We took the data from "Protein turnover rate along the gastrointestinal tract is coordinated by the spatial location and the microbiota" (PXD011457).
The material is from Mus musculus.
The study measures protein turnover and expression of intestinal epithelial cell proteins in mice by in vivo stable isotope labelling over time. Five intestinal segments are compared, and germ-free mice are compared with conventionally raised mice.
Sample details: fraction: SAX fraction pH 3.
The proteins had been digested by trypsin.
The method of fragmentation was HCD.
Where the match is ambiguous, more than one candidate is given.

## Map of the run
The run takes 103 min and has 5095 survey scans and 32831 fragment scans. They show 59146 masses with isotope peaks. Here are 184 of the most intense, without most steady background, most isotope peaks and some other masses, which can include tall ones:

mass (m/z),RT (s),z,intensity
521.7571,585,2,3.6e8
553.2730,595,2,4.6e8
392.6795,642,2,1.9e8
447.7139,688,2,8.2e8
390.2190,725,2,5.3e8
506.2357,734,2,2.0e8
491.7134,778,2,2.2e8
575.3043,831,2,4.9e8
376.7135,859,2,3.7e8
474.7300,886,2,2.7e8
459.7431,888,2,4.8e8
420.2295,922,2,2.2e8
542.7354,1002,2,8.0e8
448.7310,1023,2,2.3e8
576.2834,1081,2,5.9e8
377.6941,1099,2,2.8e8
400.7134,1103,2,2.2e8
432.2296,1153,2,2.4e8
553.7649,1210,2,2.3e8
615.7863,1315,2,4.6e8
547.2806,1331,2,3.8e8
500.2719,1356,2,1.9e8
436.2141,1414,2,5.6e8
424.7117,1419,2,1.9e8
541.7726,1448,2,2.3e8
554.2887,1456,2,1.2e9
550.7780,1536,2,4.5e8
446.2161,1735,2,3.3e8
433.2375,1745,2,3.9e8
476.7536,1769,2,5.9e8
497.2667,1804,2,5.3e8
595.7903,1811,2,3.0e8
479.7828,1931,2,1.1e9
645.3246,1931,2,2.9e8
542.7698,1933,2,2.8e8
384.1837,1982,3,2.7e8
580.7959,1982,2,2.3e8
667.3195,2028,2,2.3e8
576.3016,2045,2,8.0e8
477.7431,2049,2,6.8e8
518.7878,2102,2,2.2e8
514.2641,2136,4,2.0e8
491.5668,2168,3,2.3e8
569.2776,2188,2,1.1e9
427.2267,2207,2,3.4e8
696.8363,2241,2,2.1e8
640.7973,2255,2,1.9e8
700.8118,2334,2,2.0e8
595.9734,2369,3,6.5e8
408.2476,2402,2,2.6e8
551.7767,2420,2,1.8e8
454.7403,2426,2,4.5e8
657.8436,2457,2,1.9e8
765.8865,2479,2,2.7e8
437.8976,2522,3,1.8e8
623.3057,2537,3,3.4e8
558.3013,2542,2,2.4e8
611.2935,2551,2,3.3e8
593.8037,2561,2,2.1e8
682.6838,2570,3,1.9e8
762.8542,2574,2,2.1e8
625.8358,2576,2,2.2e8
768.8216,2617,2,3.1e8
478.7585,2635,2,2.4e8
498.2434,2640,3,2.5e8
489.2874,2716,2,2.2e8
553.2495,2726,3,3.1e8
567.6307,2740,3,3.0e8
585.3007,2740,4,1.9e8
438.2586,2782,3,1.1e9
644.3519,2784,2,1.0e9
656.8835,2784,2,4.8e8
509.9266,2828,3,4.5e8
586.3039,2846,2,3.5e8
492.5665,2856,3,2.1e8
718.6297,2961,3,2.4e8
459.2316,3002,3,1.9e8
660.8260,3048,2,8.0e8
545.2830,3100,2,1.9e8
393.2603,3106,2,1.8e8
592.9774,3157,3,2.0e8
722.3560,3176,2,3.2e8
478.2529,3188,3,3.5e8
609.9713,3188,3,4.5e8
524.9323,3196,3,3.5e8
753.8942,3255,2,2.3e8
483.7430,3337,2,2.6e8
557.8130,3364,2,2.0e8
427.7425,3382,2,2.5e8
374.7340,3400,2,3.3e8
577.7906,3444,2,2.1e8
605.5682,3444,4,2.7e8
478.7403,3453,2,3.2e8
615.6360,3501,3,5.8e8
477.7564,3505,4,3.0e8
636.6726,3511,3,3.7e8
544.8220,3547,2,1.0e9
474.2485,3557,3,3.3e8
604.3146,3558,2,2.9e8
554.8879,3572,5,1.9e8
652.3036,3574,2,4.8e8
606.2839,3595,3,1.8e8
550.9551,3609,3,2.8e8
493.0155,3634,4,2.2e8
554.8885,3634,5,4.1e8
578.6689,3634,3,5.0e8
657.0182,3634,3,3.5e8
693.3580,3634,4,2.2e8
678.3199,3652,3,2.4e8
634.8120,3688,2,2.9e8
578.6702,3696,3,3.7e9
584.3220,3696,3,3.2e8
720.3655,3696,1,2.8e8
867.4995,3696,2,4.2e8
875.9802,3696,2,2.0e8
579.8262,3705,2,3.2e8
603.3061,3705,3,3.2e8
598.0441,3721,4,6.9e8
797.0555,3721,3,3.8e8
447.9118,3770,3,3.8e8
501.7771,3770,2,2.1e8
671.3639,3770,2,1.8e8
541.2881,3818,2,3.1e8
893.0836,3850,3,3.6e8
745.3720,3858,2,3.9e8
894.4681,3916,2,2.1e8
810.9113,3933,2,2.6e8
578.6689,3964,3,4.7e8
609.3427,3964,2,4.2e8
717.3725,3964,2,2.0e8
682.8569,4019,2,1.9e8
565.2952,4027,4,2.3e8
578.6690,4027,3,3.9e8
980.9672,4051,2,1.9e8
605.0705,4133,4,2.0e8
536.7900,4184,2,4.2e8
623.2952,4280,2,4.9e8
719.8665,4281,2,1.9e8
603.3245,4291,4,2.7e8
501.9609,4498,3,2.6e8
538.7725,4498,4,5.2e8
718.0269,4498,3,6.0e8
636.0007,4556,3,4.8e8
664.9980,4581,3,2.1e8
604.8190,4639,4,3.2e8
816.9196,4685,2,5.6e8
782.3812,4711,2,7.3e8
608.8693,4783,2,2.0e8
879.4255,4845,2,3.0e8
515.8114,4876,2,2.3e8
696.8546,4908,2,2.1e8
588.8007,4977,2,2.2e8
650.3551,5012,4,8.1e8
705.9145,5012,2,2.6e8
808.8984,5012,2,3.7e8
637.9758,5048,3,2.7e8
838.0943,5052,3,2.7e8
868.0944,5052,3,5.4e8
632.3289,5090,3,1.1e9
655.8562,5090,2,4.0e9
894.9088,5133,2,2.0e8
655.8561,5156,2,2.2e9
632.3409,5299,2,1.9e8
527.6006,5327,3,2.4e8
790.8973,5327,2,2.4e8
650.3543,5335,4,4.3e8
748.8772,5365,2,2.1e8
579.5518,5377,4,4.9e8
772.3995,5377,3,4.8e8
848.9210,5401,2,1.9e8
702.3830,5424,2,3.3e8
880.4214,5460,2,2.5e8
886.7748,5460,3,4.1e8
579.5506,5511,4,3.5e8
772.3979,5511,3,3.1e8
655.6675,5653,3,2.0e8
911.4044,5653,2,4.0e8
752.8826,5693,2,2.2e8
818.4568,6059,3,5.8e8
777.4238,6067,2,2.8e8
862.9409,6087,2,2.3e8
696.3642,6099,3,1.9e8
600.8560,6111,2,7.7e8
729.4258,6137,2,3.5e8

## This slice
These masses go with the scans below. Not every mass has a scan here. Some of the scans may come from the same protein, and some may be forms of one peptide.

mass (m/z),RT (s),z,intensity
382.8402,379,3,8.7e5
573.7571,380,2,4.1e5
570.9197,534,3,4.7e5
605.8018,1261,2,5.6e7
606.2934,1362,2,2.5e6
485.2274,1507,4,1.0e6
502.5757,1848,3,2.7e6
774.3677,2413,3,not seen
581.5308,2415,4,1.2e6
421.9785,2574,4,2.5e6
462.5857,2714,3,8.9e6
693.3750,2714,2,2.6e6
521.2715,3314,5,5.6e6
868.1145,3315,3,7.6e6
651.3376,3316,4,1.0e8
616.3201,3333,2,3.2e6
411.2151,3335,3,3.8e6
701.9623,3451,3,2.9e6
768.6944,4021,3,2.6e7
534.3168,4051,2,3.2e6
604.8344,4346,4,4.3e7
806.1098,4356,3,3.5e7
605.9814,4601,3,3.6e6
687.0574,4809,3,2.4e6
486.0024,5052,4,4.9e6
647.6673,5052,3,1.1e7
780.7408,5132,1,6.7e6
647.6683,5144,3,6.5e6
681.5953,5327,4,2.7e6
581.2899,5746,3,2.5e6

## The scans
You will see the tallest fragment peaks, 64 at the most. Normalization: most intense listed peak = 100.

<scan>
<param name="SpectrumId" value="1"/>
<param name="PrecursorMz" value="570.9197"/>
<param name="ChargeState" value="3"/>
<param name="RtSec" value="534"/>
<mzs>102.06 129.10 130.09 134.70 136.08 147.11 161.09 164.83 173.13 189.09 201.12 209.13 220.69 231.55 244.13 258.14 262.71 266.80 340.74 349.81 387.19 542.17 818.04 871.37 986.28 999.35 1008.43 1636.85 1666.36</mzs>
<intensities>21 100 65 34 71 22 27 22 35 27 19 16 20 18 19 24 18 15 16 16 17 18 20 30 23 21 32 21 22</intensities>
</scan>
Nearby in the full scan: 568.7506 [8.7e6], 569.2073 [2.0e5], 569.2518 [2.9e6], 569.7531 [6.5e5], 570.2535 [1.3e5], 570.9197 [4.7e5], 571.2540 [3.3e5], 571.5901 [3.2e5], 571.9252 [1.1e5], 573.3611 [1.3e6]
Annotated peaks: nothing assigned
Candidate sequences: unknown

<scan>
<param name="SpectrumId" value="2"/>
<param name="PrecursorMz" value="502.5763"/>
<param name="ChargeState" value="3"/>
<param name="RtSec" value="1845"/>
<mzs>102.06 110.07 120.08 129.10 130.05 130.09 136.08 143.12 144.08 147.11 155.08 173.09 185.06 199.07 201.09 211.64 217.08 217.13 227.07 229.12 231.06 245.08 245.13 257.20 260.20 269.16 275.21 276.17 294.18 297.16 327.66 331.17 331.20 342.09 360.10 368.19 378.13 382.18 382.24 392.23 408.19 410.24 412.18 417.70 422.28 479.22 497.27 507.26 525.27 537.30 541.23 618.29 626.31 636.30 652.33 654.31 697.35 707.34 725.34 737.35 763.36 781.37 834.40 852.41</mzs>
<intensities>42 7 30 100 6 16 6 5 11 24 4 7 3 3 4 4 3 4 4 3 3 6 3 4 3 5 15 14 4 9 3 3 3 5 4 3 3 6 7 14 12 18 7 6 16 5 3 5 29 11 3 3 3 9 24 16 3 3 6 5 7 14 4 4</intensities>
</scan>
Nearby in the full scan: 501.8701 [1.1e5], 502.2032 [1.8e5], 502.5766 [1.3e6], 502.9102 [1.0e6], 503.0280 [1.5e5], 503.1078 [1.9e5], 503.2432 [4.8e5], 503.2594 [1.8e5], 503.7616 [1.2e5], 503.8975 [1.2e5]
Annotated peaks: y1 147.11, y2 275.21, y3 422.28, y3++ 211.64, y4 537.30, y4++ 269.16, y5 652.33, y6 781.37, y7 852.41, b3 297.16, b4 410.24, b5 525.27, b6 654.31, b6++ 327.66, b7 725.34, y1-H2O 129.10, y1-NH3 130.09, y2-H2O 257.20, y6-H2O 763.36, y6-H2O++ 382.18, y7-H2O 834.40, y7-H2O++ 417.70, b4-H2O 392.23, b5-H2O 507.26, b6-H2O 636.30, b7-H2O 707.34, a4 382.24, a5 497.27, a6 626.31, a7 697.35, internal EA-CO 173.09, internal EA 201.09, internal DE-CO 217.08, internal DE-H2O 227.07, internal LD 229.12, internal DD 231.06, internal DE 245.08, internal FK 276.17, internal EDD-H2O 342.09, internal EDD 360.10, internal DDF 378.13, imm. E 102.06, imm. F 120.08
Candidate sequences:
  [Gln->pyro-Glu]-QGKLDEAEDDFKK | 0.99
Protein: DnaJ homolog subfamily C member 3 (Dnajc3, Q91YW3)

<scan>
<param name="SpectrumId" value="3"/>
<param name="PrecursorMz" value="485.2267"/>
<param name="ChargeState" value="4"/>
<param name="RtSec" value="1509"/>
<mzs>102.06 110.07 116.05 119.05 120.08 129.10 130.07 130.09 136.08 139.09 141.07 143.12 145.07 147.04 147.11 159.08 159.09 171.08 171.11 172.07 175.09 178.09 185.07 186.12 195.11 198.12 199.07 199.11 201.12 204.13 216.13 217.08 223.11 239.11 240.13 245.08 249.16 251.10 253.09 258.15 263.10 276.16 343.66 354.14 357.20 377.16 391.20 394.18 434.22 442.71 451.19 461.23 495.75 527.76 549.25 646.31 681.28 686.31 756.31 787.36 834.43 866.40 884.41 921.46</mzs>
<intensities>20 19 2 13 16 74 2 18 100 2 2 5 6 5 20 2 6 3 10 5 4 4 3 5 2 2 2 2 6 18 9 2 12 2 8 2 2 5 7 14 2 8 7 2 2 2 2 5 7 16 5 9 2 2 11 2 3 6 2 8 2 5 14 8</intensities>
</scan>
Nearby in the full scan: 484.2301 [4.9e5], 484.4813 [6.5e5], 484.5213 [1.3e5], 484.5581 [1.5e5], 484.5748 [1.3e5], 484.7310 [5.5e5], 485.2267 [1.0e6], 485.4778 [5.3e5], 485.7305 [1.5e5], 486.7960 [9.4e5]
Annotated peaks: y1 147.11, y2 204.13, y4 434.22, y5 549.25, y6 686.31, y6++ 343.66, y7 787.36, y7++ 394.18, y8 884.41, y8++ 442.71, y10++ 527.76, b2 251.10, y1-H2O 129.10, y1-NH3 130.09, y2-H2O 186.12, y8-H2O 866.40, b6-NH3++ 377.16, a2 223.11, internal GL-CO 143.12, internal GL 171.11, internal NG 172.07, internal SK-H2O 198.12, internal DT-H2O 199.07, internal PT 199.11, internal SK 216.13, internal DT 217.08, internal TH 239.11, internal DE 245.08, internal HD 253.09, internal FD 263.10, internal THD 354.14, internal KFD 391.20, internal PTHD 451.19, internal PTHDTE 681.28, imm. E 102.06, imm. H 110.07, imm. F 120.08, imm. Y 136.08
Candidate sequences:
  YSKFDENGLPTHDTEGK | 0.99
Protein: Cysteine--tRNA ligase, cytoplasmic (Cars1, Q9ER72)

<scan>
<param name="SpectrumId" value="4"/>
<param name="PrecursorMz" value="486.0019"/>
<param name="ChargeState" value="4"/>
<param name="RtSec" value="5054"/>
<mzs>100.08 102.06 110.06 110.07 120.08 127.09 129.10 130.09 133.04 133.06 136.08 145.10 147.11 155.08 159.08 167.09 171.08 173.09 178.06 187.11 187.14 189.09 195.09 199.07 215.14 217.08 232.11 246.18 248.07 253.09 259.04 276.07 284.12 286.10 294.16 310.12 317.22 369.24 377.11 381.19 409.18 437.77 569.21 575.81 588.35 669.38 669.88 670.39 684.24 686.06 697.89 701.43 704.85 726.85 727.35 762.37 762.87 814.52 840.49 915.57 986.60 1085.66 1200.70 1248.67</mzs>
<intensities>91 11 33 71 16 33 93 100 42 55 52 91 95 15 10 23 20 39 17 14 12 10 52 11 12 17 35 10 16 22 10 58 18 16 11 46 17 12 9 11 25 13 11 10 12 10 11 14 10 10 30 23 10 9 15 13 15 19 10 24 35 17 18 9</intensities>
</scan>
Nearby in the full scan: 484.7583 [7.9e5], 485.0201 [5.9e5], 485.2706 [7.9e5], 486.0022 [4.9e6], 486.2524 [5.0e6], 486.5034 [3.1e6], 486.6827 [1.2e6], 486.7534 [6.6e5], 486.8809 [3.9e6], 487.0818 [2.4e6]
Annotated peaks: y1 147.11, y2 246.18, y3 317.22, y5 588.35, y6 701.43, y7 814.52, y8 915.57, y9 986.60, y10 1085.66, y11 1200.70, y12++ 669.38, y13++ 697.89, b2 173.09, y1-H2O 129.10, y1-NH3 130.09, b2-H2O 155.08, a2 145.10, internal VGH 294.16, internal GHD 310.12, internal TDC[Carbamidomethyl] 377.11, internal VGHD 409.18, imm. H 110.07, imm. C(cam) 133.04, y12++ isotope 669.88, y12++ 2nd isotope 670.39
Candidate sequences:
  ATDC[Carbamidomethyl]VGHDVATLLRDAVK | 0.99
Protein: Hexokinase-1 (Hk1, P17710)

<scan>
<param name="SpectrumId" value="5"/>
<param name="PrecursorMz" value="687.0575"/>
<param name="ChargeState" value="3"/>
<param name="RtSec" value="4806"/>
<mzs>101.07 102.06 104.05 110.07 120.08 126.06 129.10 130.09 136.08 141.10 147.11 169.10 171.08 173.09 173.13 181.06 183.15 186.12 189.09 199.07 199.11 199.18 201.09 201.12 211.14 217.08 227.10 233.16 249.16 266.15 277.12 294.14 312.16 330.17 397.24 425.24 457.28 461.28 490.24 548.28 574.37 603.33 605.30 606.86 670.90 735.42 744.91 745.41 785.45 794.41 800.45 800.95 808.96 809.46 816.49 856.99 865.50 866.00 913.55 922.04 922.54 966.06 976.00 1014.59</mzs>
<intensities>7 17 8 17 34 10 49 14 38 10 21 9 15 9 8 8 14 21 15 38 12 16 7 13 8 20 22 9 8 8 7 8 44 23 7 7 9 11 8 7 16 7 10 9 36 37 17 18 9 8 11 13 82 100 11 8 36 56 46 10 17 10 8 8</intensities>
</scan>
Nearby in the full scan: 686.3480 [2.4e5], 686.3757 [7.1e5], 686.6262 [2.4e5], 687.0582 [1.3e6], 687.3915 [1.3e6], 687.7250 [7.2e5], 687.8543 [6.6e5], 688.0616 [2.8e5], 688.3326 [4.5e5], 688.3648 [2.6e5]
Annotated peaks: y1 147.11, y4 461.28, y5 574.37, y7 816.49, y8 913.55, y8++ 457.28, y9 1014.59, y12++ 670.90, y13++ 735.42, y14++ 808.96, y15++ 865.50, y16++ 922.04, b2 217.08, b3 330.17, y1-H2O 129.10, y1-NH3 130.09, y2-H2O 186.12, y14-NH3++ 800.45, y15-NH3++ 856.99, b2-H2O 199.07, b3-H2O 312.16, b4-H2O 425.24, a1 102.06, a2 189.09, internal SL-CO 173.13, internal TP 199.11, internal SL 201.12, internal PE 227.10, internal FE 277.12, internal FEGR 490.24, imm. F 120.08, y14-NH3++ isotope 800.95, y14++ isotope 809.46, y15++ isotope 866.00, y16++ isotope 922.54
Candidate sequences:
  ESLLFEGRITPELLTRGK | 0.99
Protein: Hexokinase-1 (Hk1, P17710)

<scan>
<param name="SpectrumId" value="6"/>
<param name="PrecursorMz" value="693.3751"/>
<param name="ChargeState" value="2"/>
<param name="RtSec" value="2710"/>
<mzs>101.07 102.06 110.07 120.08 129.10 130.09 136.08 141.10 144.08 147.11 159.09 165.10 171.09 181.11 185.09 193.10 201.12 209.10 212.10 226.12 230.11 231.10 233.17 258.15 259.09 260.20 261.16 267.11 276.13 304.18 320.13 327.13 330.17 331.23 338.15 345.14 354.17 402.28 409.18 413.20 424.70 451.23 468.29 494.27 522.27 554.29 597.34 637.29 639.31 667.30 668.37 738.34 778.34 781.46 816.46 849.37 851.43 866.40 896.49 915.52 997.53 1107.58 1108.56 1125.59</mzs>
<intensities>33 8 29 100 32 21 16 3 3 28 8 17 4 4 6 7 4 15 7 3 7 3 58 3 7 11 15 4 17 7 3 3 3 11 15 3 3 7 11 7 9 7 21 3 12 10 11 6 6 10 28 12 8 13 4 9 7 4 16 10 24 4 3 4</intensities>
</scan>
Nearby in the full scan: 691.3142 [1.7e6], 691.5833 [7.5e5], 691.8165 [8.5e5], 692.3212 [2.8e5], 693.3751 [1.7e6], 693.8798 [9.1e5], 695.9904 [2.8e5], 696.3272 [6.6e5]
Annotated peaks: y1 147.11, y2 260.20, y3 331.23, y4 468.29, y5 597.34, y6 668.37, y7 781.46, y8 896.49, y9 997.53, y10 1125.59, b2 261.16, y1-H2O 129.10, y1-NH3 130.09, y10-H2O 1107.58, y10-H2O++ 554.29, a2 233.17, internal HA-CO 181.11, internal HA 209.10, internal QT-H2O 212.10, internal QT 230.11, internal EH 267.11, internal FQ 276.13, internal AEH-H2O 320.13, internal QTD-H2O 327.13, internal TDI 330.17, internal AEH 338.15, internal QTD 345.14, internal AEHA 409.18, internal IAEH 451.23, imm. Q 101.07, imm. E 102.06, imm. H 110.07, imm. F 120.08
Candidate sequences:
  IFQTDIAEHALK | 0.99
Protein: Arginine-hydroxylase NDUFAF5, mitochondrial (Ndufaf5, A2APY7)

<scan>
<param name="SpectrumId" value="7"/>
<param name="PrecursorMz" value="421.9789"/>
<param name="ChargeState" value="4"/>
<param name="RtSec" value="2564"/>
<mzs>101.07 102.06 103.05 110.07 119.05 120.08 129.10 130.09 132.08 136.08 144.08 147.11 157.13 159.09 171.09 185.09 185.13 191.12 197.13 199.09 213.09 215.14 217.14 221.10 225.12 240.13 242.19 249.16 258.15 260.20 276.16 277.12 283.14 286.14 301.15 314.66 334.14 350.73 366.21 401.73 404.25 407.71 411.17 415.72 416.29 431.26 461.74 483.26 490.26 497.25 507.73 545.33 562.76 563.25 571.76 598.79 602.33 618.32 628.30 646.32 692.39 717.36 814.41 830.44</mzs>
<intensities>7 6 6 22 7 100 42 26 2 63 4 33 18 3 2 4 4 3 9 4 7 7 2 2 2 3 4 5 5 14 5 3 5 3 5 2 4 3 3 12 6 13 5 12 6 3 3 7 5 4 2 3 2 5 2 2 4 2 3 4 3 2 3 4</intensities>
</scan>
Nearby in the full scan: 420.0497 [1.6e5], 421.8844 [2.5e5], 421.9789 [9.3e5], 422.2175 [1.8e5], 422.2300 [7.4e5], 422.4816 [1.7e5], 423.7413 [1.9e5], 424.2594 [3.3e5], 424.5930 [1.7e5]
Annotated peaks: y1 147.11, y2 260.20, y4 416.29, y5 545.33, y6 692.39, b2 185.13, b7 830.44, b7++ 415.72, b8++ 497.25, y1-H2O 129.10, y1-NH3 130.09, y2-H2O 242.19, a2 157.13, internal FE 277.12, internal EGV 286.14, internal FEG 334.14, imm. Q 101.07, imm. E 102.06, imm. H 110.07, imm. F 120.08, imm. Y 136.08
Candidate sequences:
  ALQHRSHYFEGVLK | 0.99
Protein: 5'-AMP-activated protein kinase subunit gamma-1 (Prkag1, O54950)

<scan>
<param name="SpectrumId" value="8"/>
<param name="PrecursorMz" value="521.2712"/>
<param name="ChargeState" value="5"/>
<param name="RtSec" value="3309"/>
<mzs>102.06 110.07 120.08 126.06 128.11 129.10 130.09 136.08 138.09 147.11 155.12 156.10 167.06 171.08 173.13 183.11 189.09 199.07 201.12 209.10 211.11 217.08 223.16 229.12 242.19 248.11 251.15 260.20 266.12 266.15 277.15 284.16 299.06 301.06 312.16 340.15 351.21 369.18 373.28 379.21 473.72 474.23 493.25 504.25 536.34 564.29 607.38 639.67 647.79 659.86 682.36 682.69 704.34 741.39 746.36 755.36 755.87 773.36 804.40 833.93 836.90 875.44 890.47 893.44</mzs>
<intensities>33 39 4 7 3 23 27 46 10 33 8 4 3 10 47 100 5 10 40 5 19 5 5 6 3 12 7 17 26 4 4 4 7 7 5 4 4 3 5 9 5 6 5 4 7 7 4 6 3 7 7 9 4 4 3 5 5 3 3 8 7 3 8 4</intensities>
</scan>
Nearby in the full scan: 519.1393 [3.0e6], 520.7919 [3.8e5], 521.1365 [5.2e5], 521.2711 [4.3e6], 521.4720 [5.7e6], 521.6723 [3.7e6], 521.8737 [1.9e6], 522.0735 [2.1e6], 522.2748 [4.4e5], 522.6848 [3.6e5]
Annotated peaks: y1 147.11, y2 260.20, y3 373.28, y4 536.34, y5 607.38, y11++ 659.86, y12++ 741.39, y14++ 833.93, y15++ 890.47, y16+++ 639.67, y18+++ 682.36, b2 229.12, y1-H2O 129.10, y1-NH3 130.09, y2-H2O 242.19, b2-H2O 211.11, b3-H2O 340.15, a1 102.06, a2 201.12, internal ST-H2O 171.08, internal ST 189.09, internal ES-H2O 199.07, internal AH 209.10, internal ES 217.08, internal HL-CO 223.16, internal HL 251.15, internal GAH 266.12, internal YL 277.15, internal IGAH 379.21, imm. H 110.07, imm. Y 136.08, y18+++ isotope 682.69
Candidate sequences:
  EVESIGAHLNAYSTREHTAYLIK | 0.99
Protein: Cytochrome b-c1 complex subunit 1, mitochondrial (Uqcrc1, Q9CZ13)

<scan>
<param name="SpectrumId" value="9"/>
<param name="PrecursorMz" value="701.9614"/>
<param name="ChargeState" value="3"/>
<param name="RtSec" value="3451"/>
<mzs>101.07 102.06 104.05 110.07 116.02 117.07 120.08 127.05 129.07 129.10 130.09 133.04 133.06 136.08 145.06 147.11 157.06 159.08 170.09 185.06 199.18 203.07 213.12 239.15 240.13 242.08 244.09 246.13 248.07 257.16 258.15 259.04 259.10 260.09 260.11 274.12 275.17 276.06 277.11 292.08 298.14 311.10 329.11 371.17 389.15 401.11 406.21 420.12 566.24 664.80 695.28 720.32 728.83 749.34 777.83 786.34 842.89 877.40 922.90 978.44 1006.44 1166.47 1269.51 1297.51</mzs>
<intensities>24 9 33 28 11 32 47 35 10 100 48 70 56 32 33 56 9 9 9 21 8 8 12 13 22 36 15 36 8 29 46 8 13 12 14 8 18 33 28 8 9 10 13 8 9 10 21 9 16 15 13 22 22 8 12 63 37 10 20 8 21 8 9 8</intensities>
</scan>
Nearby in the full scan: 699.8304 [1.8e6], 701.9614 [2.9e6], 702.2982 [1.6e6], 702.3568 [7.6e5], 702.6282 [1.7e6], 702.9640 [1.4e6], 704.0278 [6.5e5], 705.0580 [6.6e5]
Annotated peaks: y1 147.11, y2 275.17, y3 406.21, y4 566.24, y5 695.28, y10++ 664.80, y11++ 728.83, y12++ 786.34, y13++ 842.89, y14++ 922.90, b2 145.06, b3 260.09, b4 420.12, y1-H2O 129.10, y1-NH3 130.09, y2-H2O 257.16, y2-NH3 258.15, y11-NH3++ 720.32, y12-NH3++ 777.83, b2-H2O 127.05, b3-H2O 242.08, a2 117.07, internal SD-H2O 185.06, internal SD 203.07, internal DQ 244.09, internal C[Carbamidomethyl]I-CO 246.13, internal DC[Carbamidomethyl]-CO 248.07, internal MQ 260.11, internal C[Carbamidomethyl]I 274.12, internal DC[Carbamidomethyl] 276.06, internal C[Carbamidomethyl]M 292.08, internal DC[Carbamidomethyl]I 389.15, imm. Q 101.07, imm. E 102.06, imm. M 104.05, imm. F 120.08, imm. C(cam) 133.04
Candidate sequences:
  GSDC[Carbamidomethyl]IDQFRAMQEC[Carbamidomethyl]MQK | 0.99
Protein: Mitochondrial intermembrane space import and assembly protein 40 (Chchd4, Q8VEA4)

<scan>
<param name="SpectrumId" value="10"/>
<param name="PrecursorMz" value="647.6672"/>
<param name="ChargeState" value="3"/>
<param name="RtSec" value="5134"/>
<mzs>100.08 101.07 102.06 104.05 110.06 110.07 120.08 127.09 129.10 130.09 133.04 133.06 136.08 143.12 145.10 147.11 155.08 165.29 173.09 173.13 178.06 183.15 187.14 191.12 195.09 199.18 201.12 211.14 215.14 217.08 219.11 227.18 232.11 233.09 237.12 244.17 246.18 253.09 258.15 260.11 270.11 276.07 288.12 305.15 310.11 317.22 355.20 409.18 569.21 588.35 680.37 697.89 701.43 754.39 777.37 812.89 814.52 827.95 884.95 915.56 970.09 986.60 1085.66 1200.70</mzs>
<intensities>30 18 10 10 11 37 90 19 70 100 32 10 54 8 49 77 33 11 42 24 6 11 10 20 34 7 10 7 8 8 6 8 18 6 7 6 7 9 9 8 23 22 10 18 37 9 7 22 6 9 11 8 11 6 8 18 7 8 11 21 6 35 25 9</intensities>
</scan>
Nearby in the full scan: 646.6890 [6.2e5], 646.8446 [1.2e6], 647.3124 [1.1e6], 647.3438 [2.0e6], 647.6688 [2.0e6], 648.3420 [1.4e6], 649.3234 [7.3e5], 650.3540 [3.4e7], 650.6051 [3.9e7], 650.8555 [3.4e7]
The same neutral mass as scan 4, at another charge. Recurring here: scan 4's y5, y6, y7, y8, y9, y10, y11 and y13++.
Annotated peaks: y1 147.11, y2 246.18, y3 317.22, y5 588.35, y6 701.43, y7 814.52, y8 915.56, y9 986.60, y10 1085.66, y11 1200.70, y13++ 697.89, y16++ 884.95, b2 173.09, b3 288.12, b15++ 812.89, y1-H2O 129.10, y1-NH3 130.09, b2-H2O 155.08, b3-H2O 270.11, a2 145.10, internal TL-CO 187.14, internal GH 195.09, internal LL-CO 199.18, internal TL 215.14, internal TD 217.08, internal LL 227.18, internal C[Carbamidomethyl]V-CO 232.11, internal HD 253.09, internal C[Carbamidomethyl]V 260.11, internal DC[Carbamidomethyl] 276.07, internal GHD 310.11, internal VGHD 409.18, imm. H 110.07, imm. C(cam) 133.04
Candidate sequences:
  ATDC[Carbamidomethyl]VGHDVATLLRDAVK | 0.99
Protein: Hexokinase-1 (Hk1, P17710)

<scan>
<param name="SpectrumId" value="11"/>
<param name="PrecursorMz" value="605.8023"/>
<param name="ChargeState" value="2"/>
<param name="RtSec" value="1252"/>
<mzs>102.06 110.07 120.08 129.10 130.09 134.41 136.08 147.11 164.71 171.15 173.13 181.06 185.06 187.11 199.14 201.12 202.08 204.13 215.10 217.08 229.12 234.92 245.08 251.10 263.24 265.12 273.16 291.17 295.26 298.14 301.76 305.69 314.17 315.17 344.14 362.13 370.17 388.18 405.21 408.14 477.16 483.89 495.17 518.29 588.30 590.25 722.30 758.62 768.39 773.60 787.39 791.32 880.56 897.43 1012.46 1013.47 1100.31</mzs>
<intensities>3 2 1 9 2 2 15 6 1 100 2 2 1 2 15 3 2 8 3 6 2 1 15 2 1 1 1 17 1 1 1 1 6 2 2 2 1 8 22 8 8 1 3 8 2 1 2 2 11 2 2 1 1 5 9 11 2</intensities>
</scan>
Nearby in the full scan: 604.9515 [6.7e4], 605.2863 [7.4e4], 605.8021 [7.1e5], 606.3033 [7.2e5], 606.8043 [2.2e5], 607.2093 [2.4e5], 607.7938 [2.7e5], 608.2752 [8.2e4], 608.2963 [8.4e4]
Annotated peaks: y1 147.11, y2 204.13, y3 291.17, y4 405.21, y5 518.29, y7 768.39, y8 897.43, y9 1012.46, b2 199.14, b3 314.17, y1-H2O 129.10, y1-NH3 130.09, y2-NH3 187.11, y3-H2O 273.16, y4-NH3 388.18, y6-NH3 588.30, a2 171.15, internal SL-CO 173.13, internal SL 201.12, internal NS 202.08, internal VD 215.10, internal DE-CO 217.08, internal DE 245.08, internal YS 251.10, internal SLN 315.17, internal VDE 344.14, internal DEY 408.14, internal DEYS 495.17, imm. E 102.06, imm. Y 136.08, y9 isotope 1013.47
Candidate sequences:
  VVDEYSLNSGK | 0.99
Protein: Hexokinase-1 (Hk1, P17710)

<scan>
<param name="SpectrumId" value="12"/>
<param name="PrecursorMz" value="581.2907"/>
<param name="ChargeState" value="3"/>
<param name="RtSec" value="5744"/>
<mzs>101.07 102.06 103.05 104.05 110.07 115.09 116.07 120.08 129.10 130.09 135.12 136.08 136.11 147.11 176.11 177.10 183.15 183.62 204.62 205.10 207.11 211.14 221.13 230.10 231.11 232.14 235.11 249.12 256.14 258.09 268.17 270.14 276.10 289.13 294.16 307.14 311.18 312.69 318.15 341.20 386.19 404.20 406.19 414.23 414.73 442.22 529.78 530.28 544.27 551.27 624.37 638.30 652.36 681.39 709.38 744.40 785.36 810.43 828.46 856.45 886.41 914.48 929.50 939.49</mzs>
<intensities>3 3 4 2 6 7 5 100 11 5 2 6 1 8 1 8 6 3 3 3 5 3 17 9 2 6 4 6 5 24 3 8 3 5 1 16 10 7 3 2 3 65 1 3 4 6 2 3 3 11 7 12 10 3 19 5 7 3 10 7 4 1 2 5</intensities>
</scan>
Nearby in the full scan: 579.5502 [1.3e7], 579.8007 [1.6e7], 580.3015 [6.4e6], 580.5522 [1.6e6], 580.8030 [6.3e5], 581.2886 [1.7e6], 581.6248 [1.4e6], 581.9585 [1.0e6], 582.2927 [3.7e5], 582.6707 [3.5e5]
Annotated peaks: y1 147.11, y2 307.14, y3 404.20, y4 551.27, y5 638.30, y6 785.36, y7 886.41, b3 311.18, b4 442.22, b5++ 270.14, b6 652.36, b7 709.38, b8 856.45, y1-H2O 129.10, y1-NH3 130.09, y2-H2O 289.13, y3-H2O 386.19, b3-NH3 294.16, b9-H2O 939.49, b10-NH3++ 544.27, a4 414.23, a6 624.37, a7 681.39, a8 828.46, internal GF-CO 177.10, internal PL-CO 183.15, internal GF 205.10, internal FS-CO 207.11, internal PL 211.14, internal FT-CO 221.13, internal PC[Carbamidomethyl]-CO 230.10, internal FT-H2O 231.11, internal FS 235.11, internal FT 249.12, internal PC[Carbamidomethyl] 258.09, internal PLG 268.17, imm. M 104.05, imm. F 120.08
Candidate sequences:
  GPRMPLGFTFSFPC[Carbamidomethyl]K | 0.99
Protein: Hexokinase-1 (Hk1, P17710)

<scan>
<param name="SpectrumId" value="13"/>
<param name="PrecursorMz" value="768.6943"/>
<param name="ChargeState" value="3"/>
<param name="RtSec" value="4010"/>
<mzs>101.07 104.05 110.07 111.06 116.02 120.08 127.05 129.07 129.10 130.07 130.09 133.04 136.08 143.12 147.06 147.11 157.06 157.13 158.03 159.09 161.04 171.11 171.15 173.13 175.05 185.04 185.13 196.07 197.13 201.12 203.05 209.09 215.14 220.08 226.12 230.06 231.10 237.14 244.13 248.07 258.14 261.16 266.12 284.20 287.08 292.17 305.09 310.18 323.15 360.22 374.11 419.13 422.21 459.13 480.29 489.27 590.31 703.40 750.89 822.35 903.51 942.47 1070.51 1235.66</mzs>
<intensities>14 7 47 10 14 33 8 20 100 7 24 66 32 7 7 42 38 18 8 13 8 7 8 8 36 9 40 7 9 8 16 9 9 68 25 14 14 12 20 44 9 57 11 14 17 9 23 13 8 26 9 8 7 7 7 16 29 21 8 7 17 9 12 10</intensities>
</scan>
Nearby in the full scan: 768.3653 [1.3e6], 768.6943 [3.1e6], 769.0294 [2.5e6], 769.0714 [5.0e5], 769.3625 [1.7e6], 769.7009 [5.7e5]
Annotated peaks: y1 147.11, y2 261.16, y3 360.22, y4 489.27, y5 590.31, y6 703.40, y8 903.51, y11 1235.66, y13++ 750.89, b2 248.07, b3 305.09, b4 419.13, y1-H2O 129.10, y1-NH3 130.09, y2-NH3 244.13, b2-H2O 230.06, b3-H2O 287.08, b5-NH3 459.13, a1 133.04, a2 220.08, internal SL-CO 173.13, internal LT-H2O 197.13, internal SL 201.12, internal LT 215.14, internal TE 231.10, internal VH 237.14, internal HQ 266.12, internal HQG 323.15, internal VHQG 422.21, imm. Q 101.07, imm. H 110.07, imm. F 120.08
Candidate sequences:
  C[Carbamidomethyl]SGNGGGDVHQGFQSLLTEVNK | 0.99
Protein: Serpin B6 (Serpinb6, Q60854)

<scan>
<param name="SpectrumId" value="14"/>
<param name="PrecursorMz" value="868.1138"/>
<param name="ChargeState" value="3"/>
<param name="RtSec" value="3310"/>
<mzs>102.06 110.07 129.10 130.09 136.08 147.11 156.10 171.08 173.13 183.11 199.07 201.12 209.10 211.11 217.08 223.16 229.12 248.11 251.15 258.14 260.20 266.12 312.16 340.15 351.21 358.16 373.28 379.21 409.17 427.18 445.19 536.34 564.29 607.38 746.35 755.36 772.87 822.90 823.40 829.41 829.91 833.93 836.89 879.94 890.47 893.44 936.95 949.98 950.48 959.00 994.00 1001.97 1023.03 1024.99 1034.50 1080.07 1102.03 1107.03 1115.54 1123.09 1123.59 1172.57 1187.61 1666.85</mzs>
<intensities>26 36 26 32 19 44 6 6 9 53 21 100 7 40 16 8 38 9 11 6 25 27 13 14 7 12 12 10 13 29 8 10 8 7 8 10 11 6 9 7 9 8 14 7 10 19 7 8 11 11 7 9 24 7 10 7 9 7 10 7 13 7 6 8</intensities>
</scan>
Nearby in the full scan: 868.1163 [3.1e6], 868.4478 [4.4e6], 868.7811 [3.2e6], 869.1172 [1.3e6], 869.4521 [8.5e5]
The same neutral mass as scan 8, in a different charge state and at about the same time. Shared peaks include that scan's b2, y1, y2, y3, y4, y5, y14++ and y15++.
Annotated peaks: y1 147.11, y2 260.20, y3 373.28, y4 536.34, y5 607.38, y14 1666.85, y14++ 833.93, y15++ 890.47, y16++ 959.00, y18++ 1023.03, y20++ 1123.09, y21++ 1187.61, b2 229.12, b3 358.16, b4 445.19, b8 823.40, b20++ 1115.54, y1-H2O 129.10, y1-NH3 130.09, y16-NH3++ 950.48, b2-H2O 211.11, b3-H2O 340.15, b4-H2O 427.18, b19-H2O++ 1024.99, b20-NH3++ 1107.03, a1 102.06, a2 201.12, internal ES-H2O 199.07, internal AH 209.10, internal ES 217.08, internal HL-CO 223.16, internal HL 251.15, internal SIG 258.14, internal GAH 266.12, internal IGAH 379.21, imm. H 110.07, imm. Y 136.08, y20++ isotope 1123.59
Candidate sequences:
  EVESIGAHLNAYSTREHTAYLIK | 0.99
Protein: Cytochrome b-c1 complex subunit 1, mitochondrial (Uqcrc1, Q9CZ13)

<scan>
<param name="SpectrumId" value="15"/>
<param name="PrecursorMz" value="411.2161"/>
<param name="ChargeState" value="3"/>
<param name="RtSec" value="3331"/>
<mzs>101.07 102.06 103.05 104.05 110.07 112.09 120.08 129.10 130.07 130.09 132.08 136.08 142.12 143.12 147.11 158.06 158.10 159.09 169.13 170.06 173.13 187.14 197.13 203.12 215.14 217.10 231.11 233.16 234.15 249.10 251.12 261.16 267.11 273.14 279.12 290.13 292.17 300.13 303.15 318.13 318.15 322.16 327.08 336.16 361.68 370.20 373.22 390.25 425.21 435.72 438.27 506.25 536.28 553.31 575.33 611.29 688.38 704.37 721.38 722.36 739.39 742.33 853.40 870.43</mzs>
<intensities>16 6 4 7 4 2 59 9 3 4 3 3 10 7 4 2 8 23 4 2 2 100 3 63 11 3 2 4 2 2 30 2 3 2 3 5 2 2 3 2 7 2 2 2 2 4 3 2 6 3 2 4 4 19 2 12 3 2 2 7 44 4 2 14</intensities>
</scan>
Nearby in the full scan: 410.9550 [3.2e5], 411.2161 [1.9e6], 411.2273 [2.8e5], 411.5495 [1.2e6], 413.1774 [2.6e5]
Annotated peaks: y1 147.11, y2 234.15, y3 390.25, y4 553.31, y5 739.39, y5++ 370.20, y6 870.43, y6++ 435.72, b2 215.14, y1-H2O 129.10, y1-NH3 130.09, y3-NH3 373.22, y4-NH3 536.28, y5-H2O 721.38, y5-NH3 722.36, y5-NH3++ 361.68, y6-NH3 853.40, b2-H2O 197.13, a2 187.14, internal IF-CO 233.16, internal FM-CO 251.12, internal IF 261.16, internal FM 279.12, internal MW-CO 290.13, internal MW 318.13, internal WYR 506.25, imm. M 104.05, imm. R-NH3 112.09, imm. F 120.08, imm. Y 136.08, imm. W 159.09
Candidate sequences:
  TIFMWYRSK | 0.99
Protein: 4-aminobutyrate aminotransferase, mitochondrial (Abat, P61922)

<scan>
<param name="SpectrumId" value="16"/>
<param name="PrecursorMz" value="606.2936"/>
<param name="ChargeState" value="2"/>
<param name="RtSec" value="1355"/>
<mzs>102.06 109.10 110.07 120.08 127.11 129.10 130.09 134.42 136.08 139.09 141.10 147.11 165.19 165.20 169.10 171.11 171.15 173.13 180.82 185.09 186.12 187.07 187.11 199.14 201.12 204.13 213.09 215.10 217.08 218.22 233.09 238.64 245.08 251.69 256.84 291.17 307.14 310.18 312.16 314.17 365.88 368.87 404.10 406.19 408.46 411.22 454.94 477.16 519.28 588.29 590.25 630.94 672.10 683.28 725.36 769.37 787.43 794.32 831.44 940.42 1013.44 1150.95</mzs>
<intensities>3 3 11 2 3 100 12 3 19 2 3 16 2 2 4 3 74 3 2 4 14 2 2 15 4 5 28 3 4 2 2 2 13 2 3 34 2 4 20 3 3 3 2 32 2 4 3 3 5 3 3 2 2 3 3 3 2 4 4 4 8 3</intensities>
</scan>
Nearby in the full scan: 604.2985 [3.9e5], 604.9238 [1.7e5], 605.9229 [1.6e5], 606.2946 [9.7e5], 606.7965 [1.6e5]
Relative to scan 11, the neutral mass is about 0.98 Da heavier. Shared peaks include scan 11's b2, b3, y1, y2 and y3. Shifted by that mass: that scan's y4 to 406.19, y5 to 519.28, y7 to 769.37, y9 to 1013.44.
Annotated peaks: y1 147.11, y2 204.13, y3 291.17, y4 406.19, y5 519.28, y7 769.37, y9 1013.44, b2 199.14, b3 314.17, y1-H2O 129.10, y1-NH3 130.09, y2-H2O 186.12, y2-NH3 187.11, y6-H2O 588.29, a2 171.15, internal SL-CO 173.13, internal SL 201.12, internal VD 215.10, internal DE-CO 217.08, internal DE 245.08, imm. E 102.06, imm. Y 136.08
Candidate sequences:
  VVDEYSLN[Deamidated]SGK | 0.99
Protein: Hexokinase-1 (Hk1, P17710)

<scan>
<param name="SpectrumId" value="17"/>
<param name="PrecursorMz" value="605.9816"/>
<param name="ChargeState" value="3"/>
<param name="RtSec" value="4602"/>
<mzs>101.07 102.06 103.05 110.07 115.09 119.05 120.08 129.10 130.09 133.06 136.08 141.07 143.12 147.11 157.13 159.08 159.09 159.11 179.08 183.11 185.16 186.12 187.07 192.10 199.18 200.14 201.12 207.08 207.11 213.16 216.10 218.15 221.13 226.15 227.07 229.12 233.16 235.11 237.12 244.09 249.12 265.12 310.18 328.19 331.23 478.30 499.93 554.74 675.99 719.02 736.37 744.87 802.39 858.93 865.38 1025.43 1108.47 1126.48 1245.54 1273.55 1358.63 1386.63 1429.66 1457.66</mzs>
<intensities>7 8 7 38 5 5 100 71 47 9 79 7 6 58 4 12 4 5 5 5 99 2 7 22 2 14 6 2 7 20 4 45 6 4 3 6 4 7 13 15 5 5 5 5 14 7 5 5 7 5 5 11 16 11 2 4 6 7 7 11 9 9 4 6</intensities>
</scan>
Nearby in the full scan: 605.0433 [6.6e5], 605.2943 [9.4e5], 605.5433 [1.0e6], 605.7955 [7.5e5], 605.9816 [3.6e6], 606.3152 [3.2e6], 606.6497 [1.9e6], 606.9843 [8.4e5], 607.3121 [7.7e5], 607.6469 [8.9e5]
Annotated peaks: y1 147.11, y2 218.15, y3 331.23, y4 478.30, y12++ 744.87, y13++ 802.39, y14++ 858.93, b2 213.16, b3 328.19, y1-H2O 129.10, y1-NH3 130.09, y2-H2O 200.14, y2-NH3 201.12, y12-NH3++ 736.37, b3-H2O 310.18, a2 185.16, internal EG-CO 159.08, internal EG 187.07, internal DQ-CO 216.10, internal FT-CO 221.13, internal LD 229.12, internal DQ 244.09, internal FT 249.12, imm. Q 101.07, imm. E 102.06, imm. F 120.08, imm. Y 136.08
Candidate sequences:
  VLDQYEREGFTFLAK | 0.99
Protein: Ubiquitin-like modifier-activating enzyme ATG7 (Atg7, Q9D906)

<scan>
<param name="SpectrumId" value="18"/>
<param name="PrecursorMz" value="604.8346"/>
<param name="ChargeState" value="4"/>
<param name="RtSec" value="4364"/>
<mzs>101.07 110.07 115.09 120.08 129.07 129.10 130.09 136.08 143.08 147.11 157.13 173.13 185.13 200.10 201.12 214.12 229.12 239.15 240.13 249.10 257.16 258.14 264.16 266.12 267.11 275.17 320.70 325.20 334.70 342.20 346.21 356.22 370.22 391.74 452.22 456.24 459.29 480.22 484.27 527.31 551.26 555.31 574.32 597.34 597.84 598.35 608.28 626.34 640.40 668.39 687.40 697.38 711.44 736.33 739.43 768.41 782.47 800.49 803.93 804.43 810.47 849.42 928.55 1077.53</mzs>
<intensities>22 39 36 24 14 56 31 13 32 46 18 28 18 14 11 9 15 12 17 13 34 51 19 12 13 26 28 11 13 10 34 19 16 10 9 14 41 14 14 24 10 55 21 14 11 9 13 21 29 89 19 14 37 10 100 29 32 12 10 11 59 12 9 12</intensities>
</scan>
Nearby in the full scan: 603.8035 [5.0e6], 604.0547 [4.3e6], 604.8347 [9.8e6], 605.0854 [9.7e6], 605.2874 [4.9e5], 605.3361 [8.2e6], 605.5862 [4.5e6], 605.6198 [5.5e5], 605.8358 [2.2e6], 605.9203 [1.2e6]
Annotated peaks: y1 147.11, y2 275.17, y3 346.21, y4 459.29, y5 574.32, y6 687.40, y7 800.49, y8 928.55, y14++ 768.41, y15++ 803.93, b3 325.20, b4 456.24, b5 555.31, b6 668.39, b6++ 334.70, b7 739.43, b7++ 370.22, b8 810.47, y1-H2O 129.10, y1-NH3 130.09, y2-H2O 257.16, y2-NH3 258.14, y7-H2O 782.47, y7-H2O++ 391.74, a5 527.31, a6 640.40, a7 711.44, internal AA-CO 115.09, internal AG 129.07, internal AA 143.08, internal LA-CO 157.13, internal LA 185.13, internal AQ 200.10, internal VE-CO 201.12, internal AAA 214.12, internal VE 229.12, internal EH-H2O 249.10, internal HQ 266.12, internal EH 267.11, internal LLD 342.20, internal PRMV 484.27, imm. Q 101.07, imm. H 110.07, y15++ isotope 804.43
Candidate sequences:
  APRMVLAAAGGVEHQQLLDLAQK | 0.99
Protein: Cytochrome b-c1 complex subunit 1, mitochondrial (Uqcrc1, Q9CZ13)

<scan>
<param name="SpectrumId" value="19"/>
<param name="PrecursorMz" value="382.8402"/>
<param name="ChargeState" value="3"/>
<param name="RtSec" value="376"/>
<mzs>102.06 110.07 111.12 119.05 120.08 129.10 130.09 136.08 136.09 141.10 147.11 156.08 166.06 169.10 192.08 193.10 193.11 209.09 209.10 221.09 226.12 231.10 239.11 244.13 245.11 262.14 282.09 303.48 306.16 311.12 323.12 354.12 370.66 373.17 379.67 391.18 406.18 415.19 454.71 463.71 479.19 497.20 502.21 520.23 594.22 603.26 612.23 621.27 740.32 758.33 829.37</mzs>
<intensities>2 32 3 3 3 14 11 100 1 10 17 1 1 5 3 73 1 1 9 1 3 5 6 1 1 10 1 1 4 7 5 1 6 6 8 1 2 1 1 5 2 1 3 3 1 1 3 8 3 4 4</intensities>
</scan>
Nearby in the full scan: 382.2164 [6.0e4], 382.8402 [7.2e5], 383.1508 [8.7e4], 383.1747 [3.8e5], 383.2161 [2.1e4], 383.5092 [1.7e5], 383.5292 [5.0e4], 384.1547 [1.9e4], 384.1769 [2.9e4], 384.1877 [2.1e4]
Annotated peaks: y1 147.11, y2 262.14, y3 391.18, y4 520.23, y5 621.27, y6 758.33, y6++ 379.67, y7 829.37, y7++ 415.19, y8++ 463.71, b2 221.09, y1-H2O 129.10, y1-NH3 130.09, y2-H2O 244.13, y2-NH3 245.11, y3-H2O 373.17, y4-H2O 502.21, y5-H2O 603.26, y6-H2O 740.32, y6-H2O++ 370.66, y7-H2O++ 406.18, y8-H2O++ 454.71, a2 193.10, internal PA-CO 141.10, internal PA 169.10, internal AH 209.10, internal TE 231.10, internal HT 239.11, internal PAH 306.16, internal HTEE 497.20, imm. E 102.06, imm. H 110.07, imm. Y 136.08
Candidate sequences:
  GYPAHTEEDK | 0.99
Protein: Regulator of microtubule dynamics protein 1 (Rmdn1, Q9DCV4)

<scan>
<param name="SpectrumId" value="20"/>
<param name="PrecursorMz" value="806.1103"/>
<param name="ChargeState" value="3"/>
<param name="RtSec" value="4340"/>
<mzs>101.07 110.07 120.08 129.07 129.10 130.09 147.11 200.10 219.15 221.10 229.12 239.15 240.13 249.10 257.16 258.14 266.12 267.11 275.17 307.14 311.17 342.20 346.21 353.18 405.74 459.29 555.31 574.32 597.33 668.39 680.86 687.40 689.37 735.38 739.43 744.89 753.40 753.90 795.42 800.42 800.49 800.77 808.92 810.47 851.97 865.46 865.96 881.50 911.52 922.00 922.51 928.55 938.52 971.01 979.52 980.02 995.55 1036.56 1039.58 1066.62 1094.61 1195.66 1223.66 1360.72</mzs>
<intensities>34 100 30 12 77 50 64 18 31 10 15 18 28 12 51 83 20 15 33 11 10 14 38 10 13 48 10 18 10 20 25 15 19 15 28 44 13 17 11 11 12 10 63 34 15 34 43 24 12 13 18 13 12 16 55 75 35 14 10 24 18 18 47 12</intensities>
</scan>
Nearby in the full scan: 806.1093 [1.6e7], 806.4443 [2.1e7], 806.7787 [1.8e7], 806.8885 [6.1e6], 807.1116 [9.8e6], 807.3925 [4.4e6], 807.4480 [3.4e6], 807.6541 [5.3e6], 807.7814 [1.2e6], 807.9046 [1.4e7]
The same neutral mass as scan 18, at another charge and at about the same time. Shared peaks include that scan's y1, y2, y3, y4, y5, y6, y7 and y8.
Annotated peaks: y1 147.11, y2 275.17, y3 346.21, y4 459.29, y5 574.32, y6 687.40, y7 800.49, y8 928.55, y10++ 597.33, b5 555.31, b6 668.39, b7 739.43, b8 810.47, b8++ 405.74, b9 881.50, b10 938.52, b11 995.55, b12 1094.61, b13 1223.66, b14 1360.72, b14++ 680.86, b15++ 744.89, b16++ 808.92, b17++ 865.46, b18++ 922.00, b19++ 979.52, y1-H2O 129.10, y1-NH3 130.09, y2-H2O 257.16, y2-NH3 258.14, y8-NH3 911.52, y9-NH3 1039.58, y15-NH3++ 795.42, y17-H2O++ 865.96, y18-H2O++ 922.51, b19-NH3++ 971.01, a12 1066.62, a13 1195.66, internal AG 129.07, internal AQ 200.10, internal VE 229.12, internal EH-H2O 249.10, internal HQ 266.12, internal EH 267.11, internal LLD 342.20, imm. Q 101.07, imm. H 110.07, b19++ isotope 980.02
Candidate sequences:
  APRMVLAAAGGVEHQQLLDLAQK | 0.99
Protein: Cytochrome b-c1 complex subunit 1, mitochondrial (Uqcrc1, Q9CZ13)

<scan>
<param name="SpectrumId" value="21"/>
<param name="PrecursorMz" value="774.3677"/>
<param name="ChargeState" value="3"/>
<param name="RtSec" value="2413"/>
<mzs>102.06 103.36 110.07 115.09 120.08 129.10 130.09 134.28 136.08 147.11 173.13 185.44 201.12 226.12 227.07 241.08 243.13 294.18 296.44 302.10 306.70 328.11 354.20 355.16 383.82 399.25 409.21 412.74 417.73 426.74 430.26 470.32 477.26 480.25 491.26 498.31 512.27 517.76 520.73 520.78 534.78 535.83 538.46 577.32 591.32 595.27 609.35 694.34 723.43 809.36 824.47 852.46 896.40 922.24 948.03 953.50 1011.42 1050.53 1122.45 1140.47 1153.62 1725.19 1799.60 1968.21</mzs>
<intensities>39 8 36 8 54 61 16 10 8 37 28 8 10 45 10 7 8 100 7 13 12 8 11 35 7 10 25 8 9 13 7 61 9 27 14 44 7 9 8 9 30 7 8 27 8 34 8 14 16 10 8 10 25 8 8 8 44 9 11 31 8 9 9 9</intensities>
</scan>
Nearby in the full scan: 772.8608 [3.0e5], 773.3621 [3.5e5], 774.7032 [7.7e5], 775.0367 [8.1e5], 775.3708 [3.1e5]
Annotated peaks: y1 147.11, y2 294.18, y3 409.21, y4 480.25, y5 595.27, y6 694.34, y7 809.36, y8 896.40, y9 1011.42, y10 1140.47, b3 399.25, b4 498.31, b6 723.43, b7 852.46, b7++ 426.74, b8++ 491.26, b9++ 534.78, b10++ 591.32, y1-H2O 129.10, y1-NH3 130.09, y10-H2O 1122.45, b7-H2O++ 417.73, b9-H2O 1050.53, a4 470.32, a7 824.47, internal SL-CO 173.13, internal SL 201.12, internal PQ 226.12, internal LE 243.13, internal DAD 302.10, internal PQE 355.16, imm. E 102.06, imm. F 120.08
Candidate sequences:
  KRNVPQEESLEDSDVDADFK | 0.99
Protein: Importin subunit alpha-4 (Kpna3, O35344)

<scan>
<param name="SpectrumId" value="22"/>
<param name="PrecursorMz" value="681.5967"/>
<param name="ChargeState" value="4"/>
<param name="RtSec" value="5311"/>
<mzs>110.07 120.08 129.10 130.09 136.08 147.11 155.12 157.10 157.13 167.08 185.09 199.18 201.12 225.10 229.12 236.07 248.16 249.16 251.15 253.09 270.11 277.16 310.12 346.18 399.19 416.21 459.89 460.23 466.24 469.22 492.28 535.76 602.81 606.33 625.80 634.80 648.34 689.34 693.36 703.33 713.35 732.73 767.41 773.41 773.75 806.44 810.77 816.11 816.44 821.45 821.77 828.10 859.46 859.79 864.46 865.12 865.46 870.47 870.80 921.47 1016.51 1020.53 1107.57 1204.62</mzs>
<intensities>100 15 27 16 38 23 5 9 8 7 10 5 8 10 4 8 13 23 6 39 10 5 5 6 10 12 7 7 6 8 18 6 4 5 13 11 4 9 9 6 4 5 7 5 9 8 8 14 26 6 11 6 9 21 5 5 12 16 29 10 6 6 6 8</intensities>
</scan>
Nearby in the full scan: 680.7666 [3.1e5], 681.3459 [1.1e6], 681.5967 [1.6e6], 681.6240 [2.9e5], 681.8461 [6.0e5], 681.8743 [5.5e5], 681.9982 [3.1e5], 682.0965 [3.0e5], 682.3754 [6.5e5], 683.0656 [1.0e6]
Annotated peaks: y1 147.11, y2 248.16, y4 492.28, y5 606.33, y6 693.36, y7 806.44, y8 921.47, y9 1020.53, y10 1107.57, y11 1204.62, y11++ 602.81, b2 253.09, b3 310.12, b10++ 535.76, b12++ 634.80, b13++ 703.33, b13+++ 469.22, y1-H2O 129.10, y1-NH3 130.09, b12-H2O++ 625.80, a2 225.10, internal PS-CO 157.10, internal PS-H2O 167.08, internal PS 185.09, internal LS 201.12, internal DL 229.12, internal HL 251.15, internal PFT 346.18, internal EAPT 399.19, imm. H 110.07, imm. F 120.08
Candidate sequences:
  DHGGIFSREAPTHLPSVDLSNPFTK selected as M+1 | 0.99
Protein: Regulation of nuclear pre-mRNA domain-containing protein 2 (Rprd2, Q6NXI6)

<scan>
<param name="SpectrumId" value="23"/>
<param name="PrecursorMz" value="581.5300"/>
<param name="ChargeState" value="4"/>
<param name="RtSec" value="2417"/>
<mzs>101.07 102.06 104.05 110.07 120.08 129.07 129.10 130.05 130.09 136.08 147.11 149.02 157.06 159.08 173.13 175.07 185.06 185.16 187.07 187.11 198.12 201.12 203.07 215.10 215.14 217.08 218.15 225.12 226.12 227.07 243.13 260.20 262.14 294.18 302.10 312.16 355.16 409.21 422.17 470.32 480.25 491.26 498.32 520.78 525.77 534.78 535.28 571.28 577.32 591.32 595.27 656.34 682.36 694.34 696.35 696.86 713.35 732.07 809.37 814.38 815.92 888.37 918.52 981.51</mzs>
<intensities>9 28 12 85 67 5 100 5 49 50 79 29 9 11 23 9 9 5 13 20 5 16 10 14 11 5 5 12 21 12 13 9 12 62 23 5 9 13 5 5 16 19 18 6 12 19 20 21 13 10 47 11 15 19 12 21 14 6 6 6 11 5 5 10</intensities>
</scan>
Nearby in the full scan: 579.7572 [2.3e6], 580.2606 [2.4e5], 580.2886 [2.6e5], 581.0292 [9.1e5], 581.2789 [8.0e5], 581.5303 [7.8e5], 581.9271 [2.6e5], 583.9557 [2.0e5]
Annotated peaks: y1 147.11, y2 294.18, y3 409.21, y4 480.25, y5 595.27, y6 694.34, y7 809.37, b4 498.32, b8 981.51, b8++ 491.26, b9++ 534.78, b10++ 591.32, b12++ 713.35, b14++ 814.38, y1-H2O 129.10, y1-NH3 130.09, b9-H2O++ 525.77, a4 470.32, internal DAD 302.10, internal PQE 355.16, imm. Q 101.07, imm. E 102.06, imm. F 120.08, b9++ isotope 535.28
Candidate sequences:
  KRNVPQEESLEDSDVDADFK selected as M+2 | 0.99
Protein: Importin subunit alpha-4 (Kpna3, O35344)

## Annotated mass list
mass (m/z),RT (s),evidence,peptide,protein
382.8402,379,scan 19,GYPAHTEEDK,Rmdn1
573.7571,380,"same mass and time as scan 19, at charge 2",GYPAHTEEDK,Rmdn1
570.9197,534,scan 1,unassigned,-
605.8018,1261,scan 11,VVDEYSLNSGK,Hk1
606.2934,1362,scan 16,VVDEYSLN[Deamidated]SGK,Hk1
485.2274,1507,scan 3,YSKFDENGLPTHDTEGK,Cars1
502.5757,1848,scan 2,[Gln->pyro-Glu]-QGKLDEAEDDFKK,Dnajc3
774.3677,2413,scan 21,KRNVPQEESLEDSDVDADFK,Kpna3
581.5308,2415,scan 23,KRNVPQEESLEDSDVDADFK selected as M+2,Kpna3
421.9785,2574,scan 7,ALQHRSHYFEGVLK,Prkag1
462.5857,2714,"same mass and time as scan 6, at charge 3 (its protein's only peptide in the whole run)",IFQTDIAEHALK,Ndufaf5 (rests on one peptide)
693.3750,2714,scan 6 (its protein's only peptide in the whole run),IFQTDIAEHALK,Ndufaf5 (rests on one peptide)
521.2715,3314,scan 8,EVESIGAHLNAYSTREHTAYLIK,Uqcrc1
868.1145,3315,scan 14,EVESIGAHLNAYSTREHTAYLIK,Uqcrc1
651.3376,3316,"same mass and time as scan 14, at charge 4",EVESIGAHLNAYSTREHTAYLIK,Uqcrc1
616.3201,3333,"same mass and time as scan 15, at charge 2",TIFMWYRSK,Abat
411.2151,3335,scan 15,TIFMWYRSK,Abat
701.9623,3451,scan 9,GSDC[Carbamidomethyl]IDQFRAMQEC[Carbamidomethyl]MQK,Chchd4
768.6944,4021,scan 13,C[Carbamidomethyl]SGNGGGDVHQGFQSLLTEVNK,Serpinb6
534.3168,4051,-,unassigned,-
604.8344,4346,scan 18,APRMVLAAAGGVEHQQLLDLAQK,Uqcrc1
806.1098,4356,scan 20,APRMVLAAAGGVEHQQLLDLAQK,Uqcrc1
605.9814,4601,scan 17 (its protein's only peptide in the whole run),VLDQYEREGFTFLAK,Atg7 (rests on one peptide)
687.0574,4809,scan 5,ESLLFEGRITPELLTRGK,Hk1
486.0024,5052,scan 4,ATDC[Carbamidomethyl]VGHDVATLLRDAVK,Hk1
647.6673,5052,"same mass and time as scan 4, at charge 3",ATDC[Carbamidomethyl]VGHDVATLLRDAVK,Hk1
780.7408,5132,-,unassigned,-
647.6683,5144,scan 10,ATDC[Carbamidomethyl]VGHDVATLLRDAVK,Hk1
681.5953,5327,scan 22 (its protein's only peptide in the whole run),DHGGIFSREAPTHLPSVDLSNPFTK selected as M+1,Rprd2 (rests on one peptide)
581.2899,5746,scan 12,GPRMPLGFTFSFPC[Carbamidomethyl]K,Hk1

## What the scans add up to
- Scans 4, 5, 10, 11, 12 and 16: 4 peptides of Hexokinase-1 (Hk1, P17710). These scans cover residues 372-389, 649-663, 681-698 and 784-794 of its 974 residues.
- Scans 8, 14, 18 and 20: 2 peptides of Cytochrome b-c1 complex subunit 1, mitochondrial (Uqcrc1, Q9CZ13). These scans cover residues 112-134 and 226-248 of its 480 residues.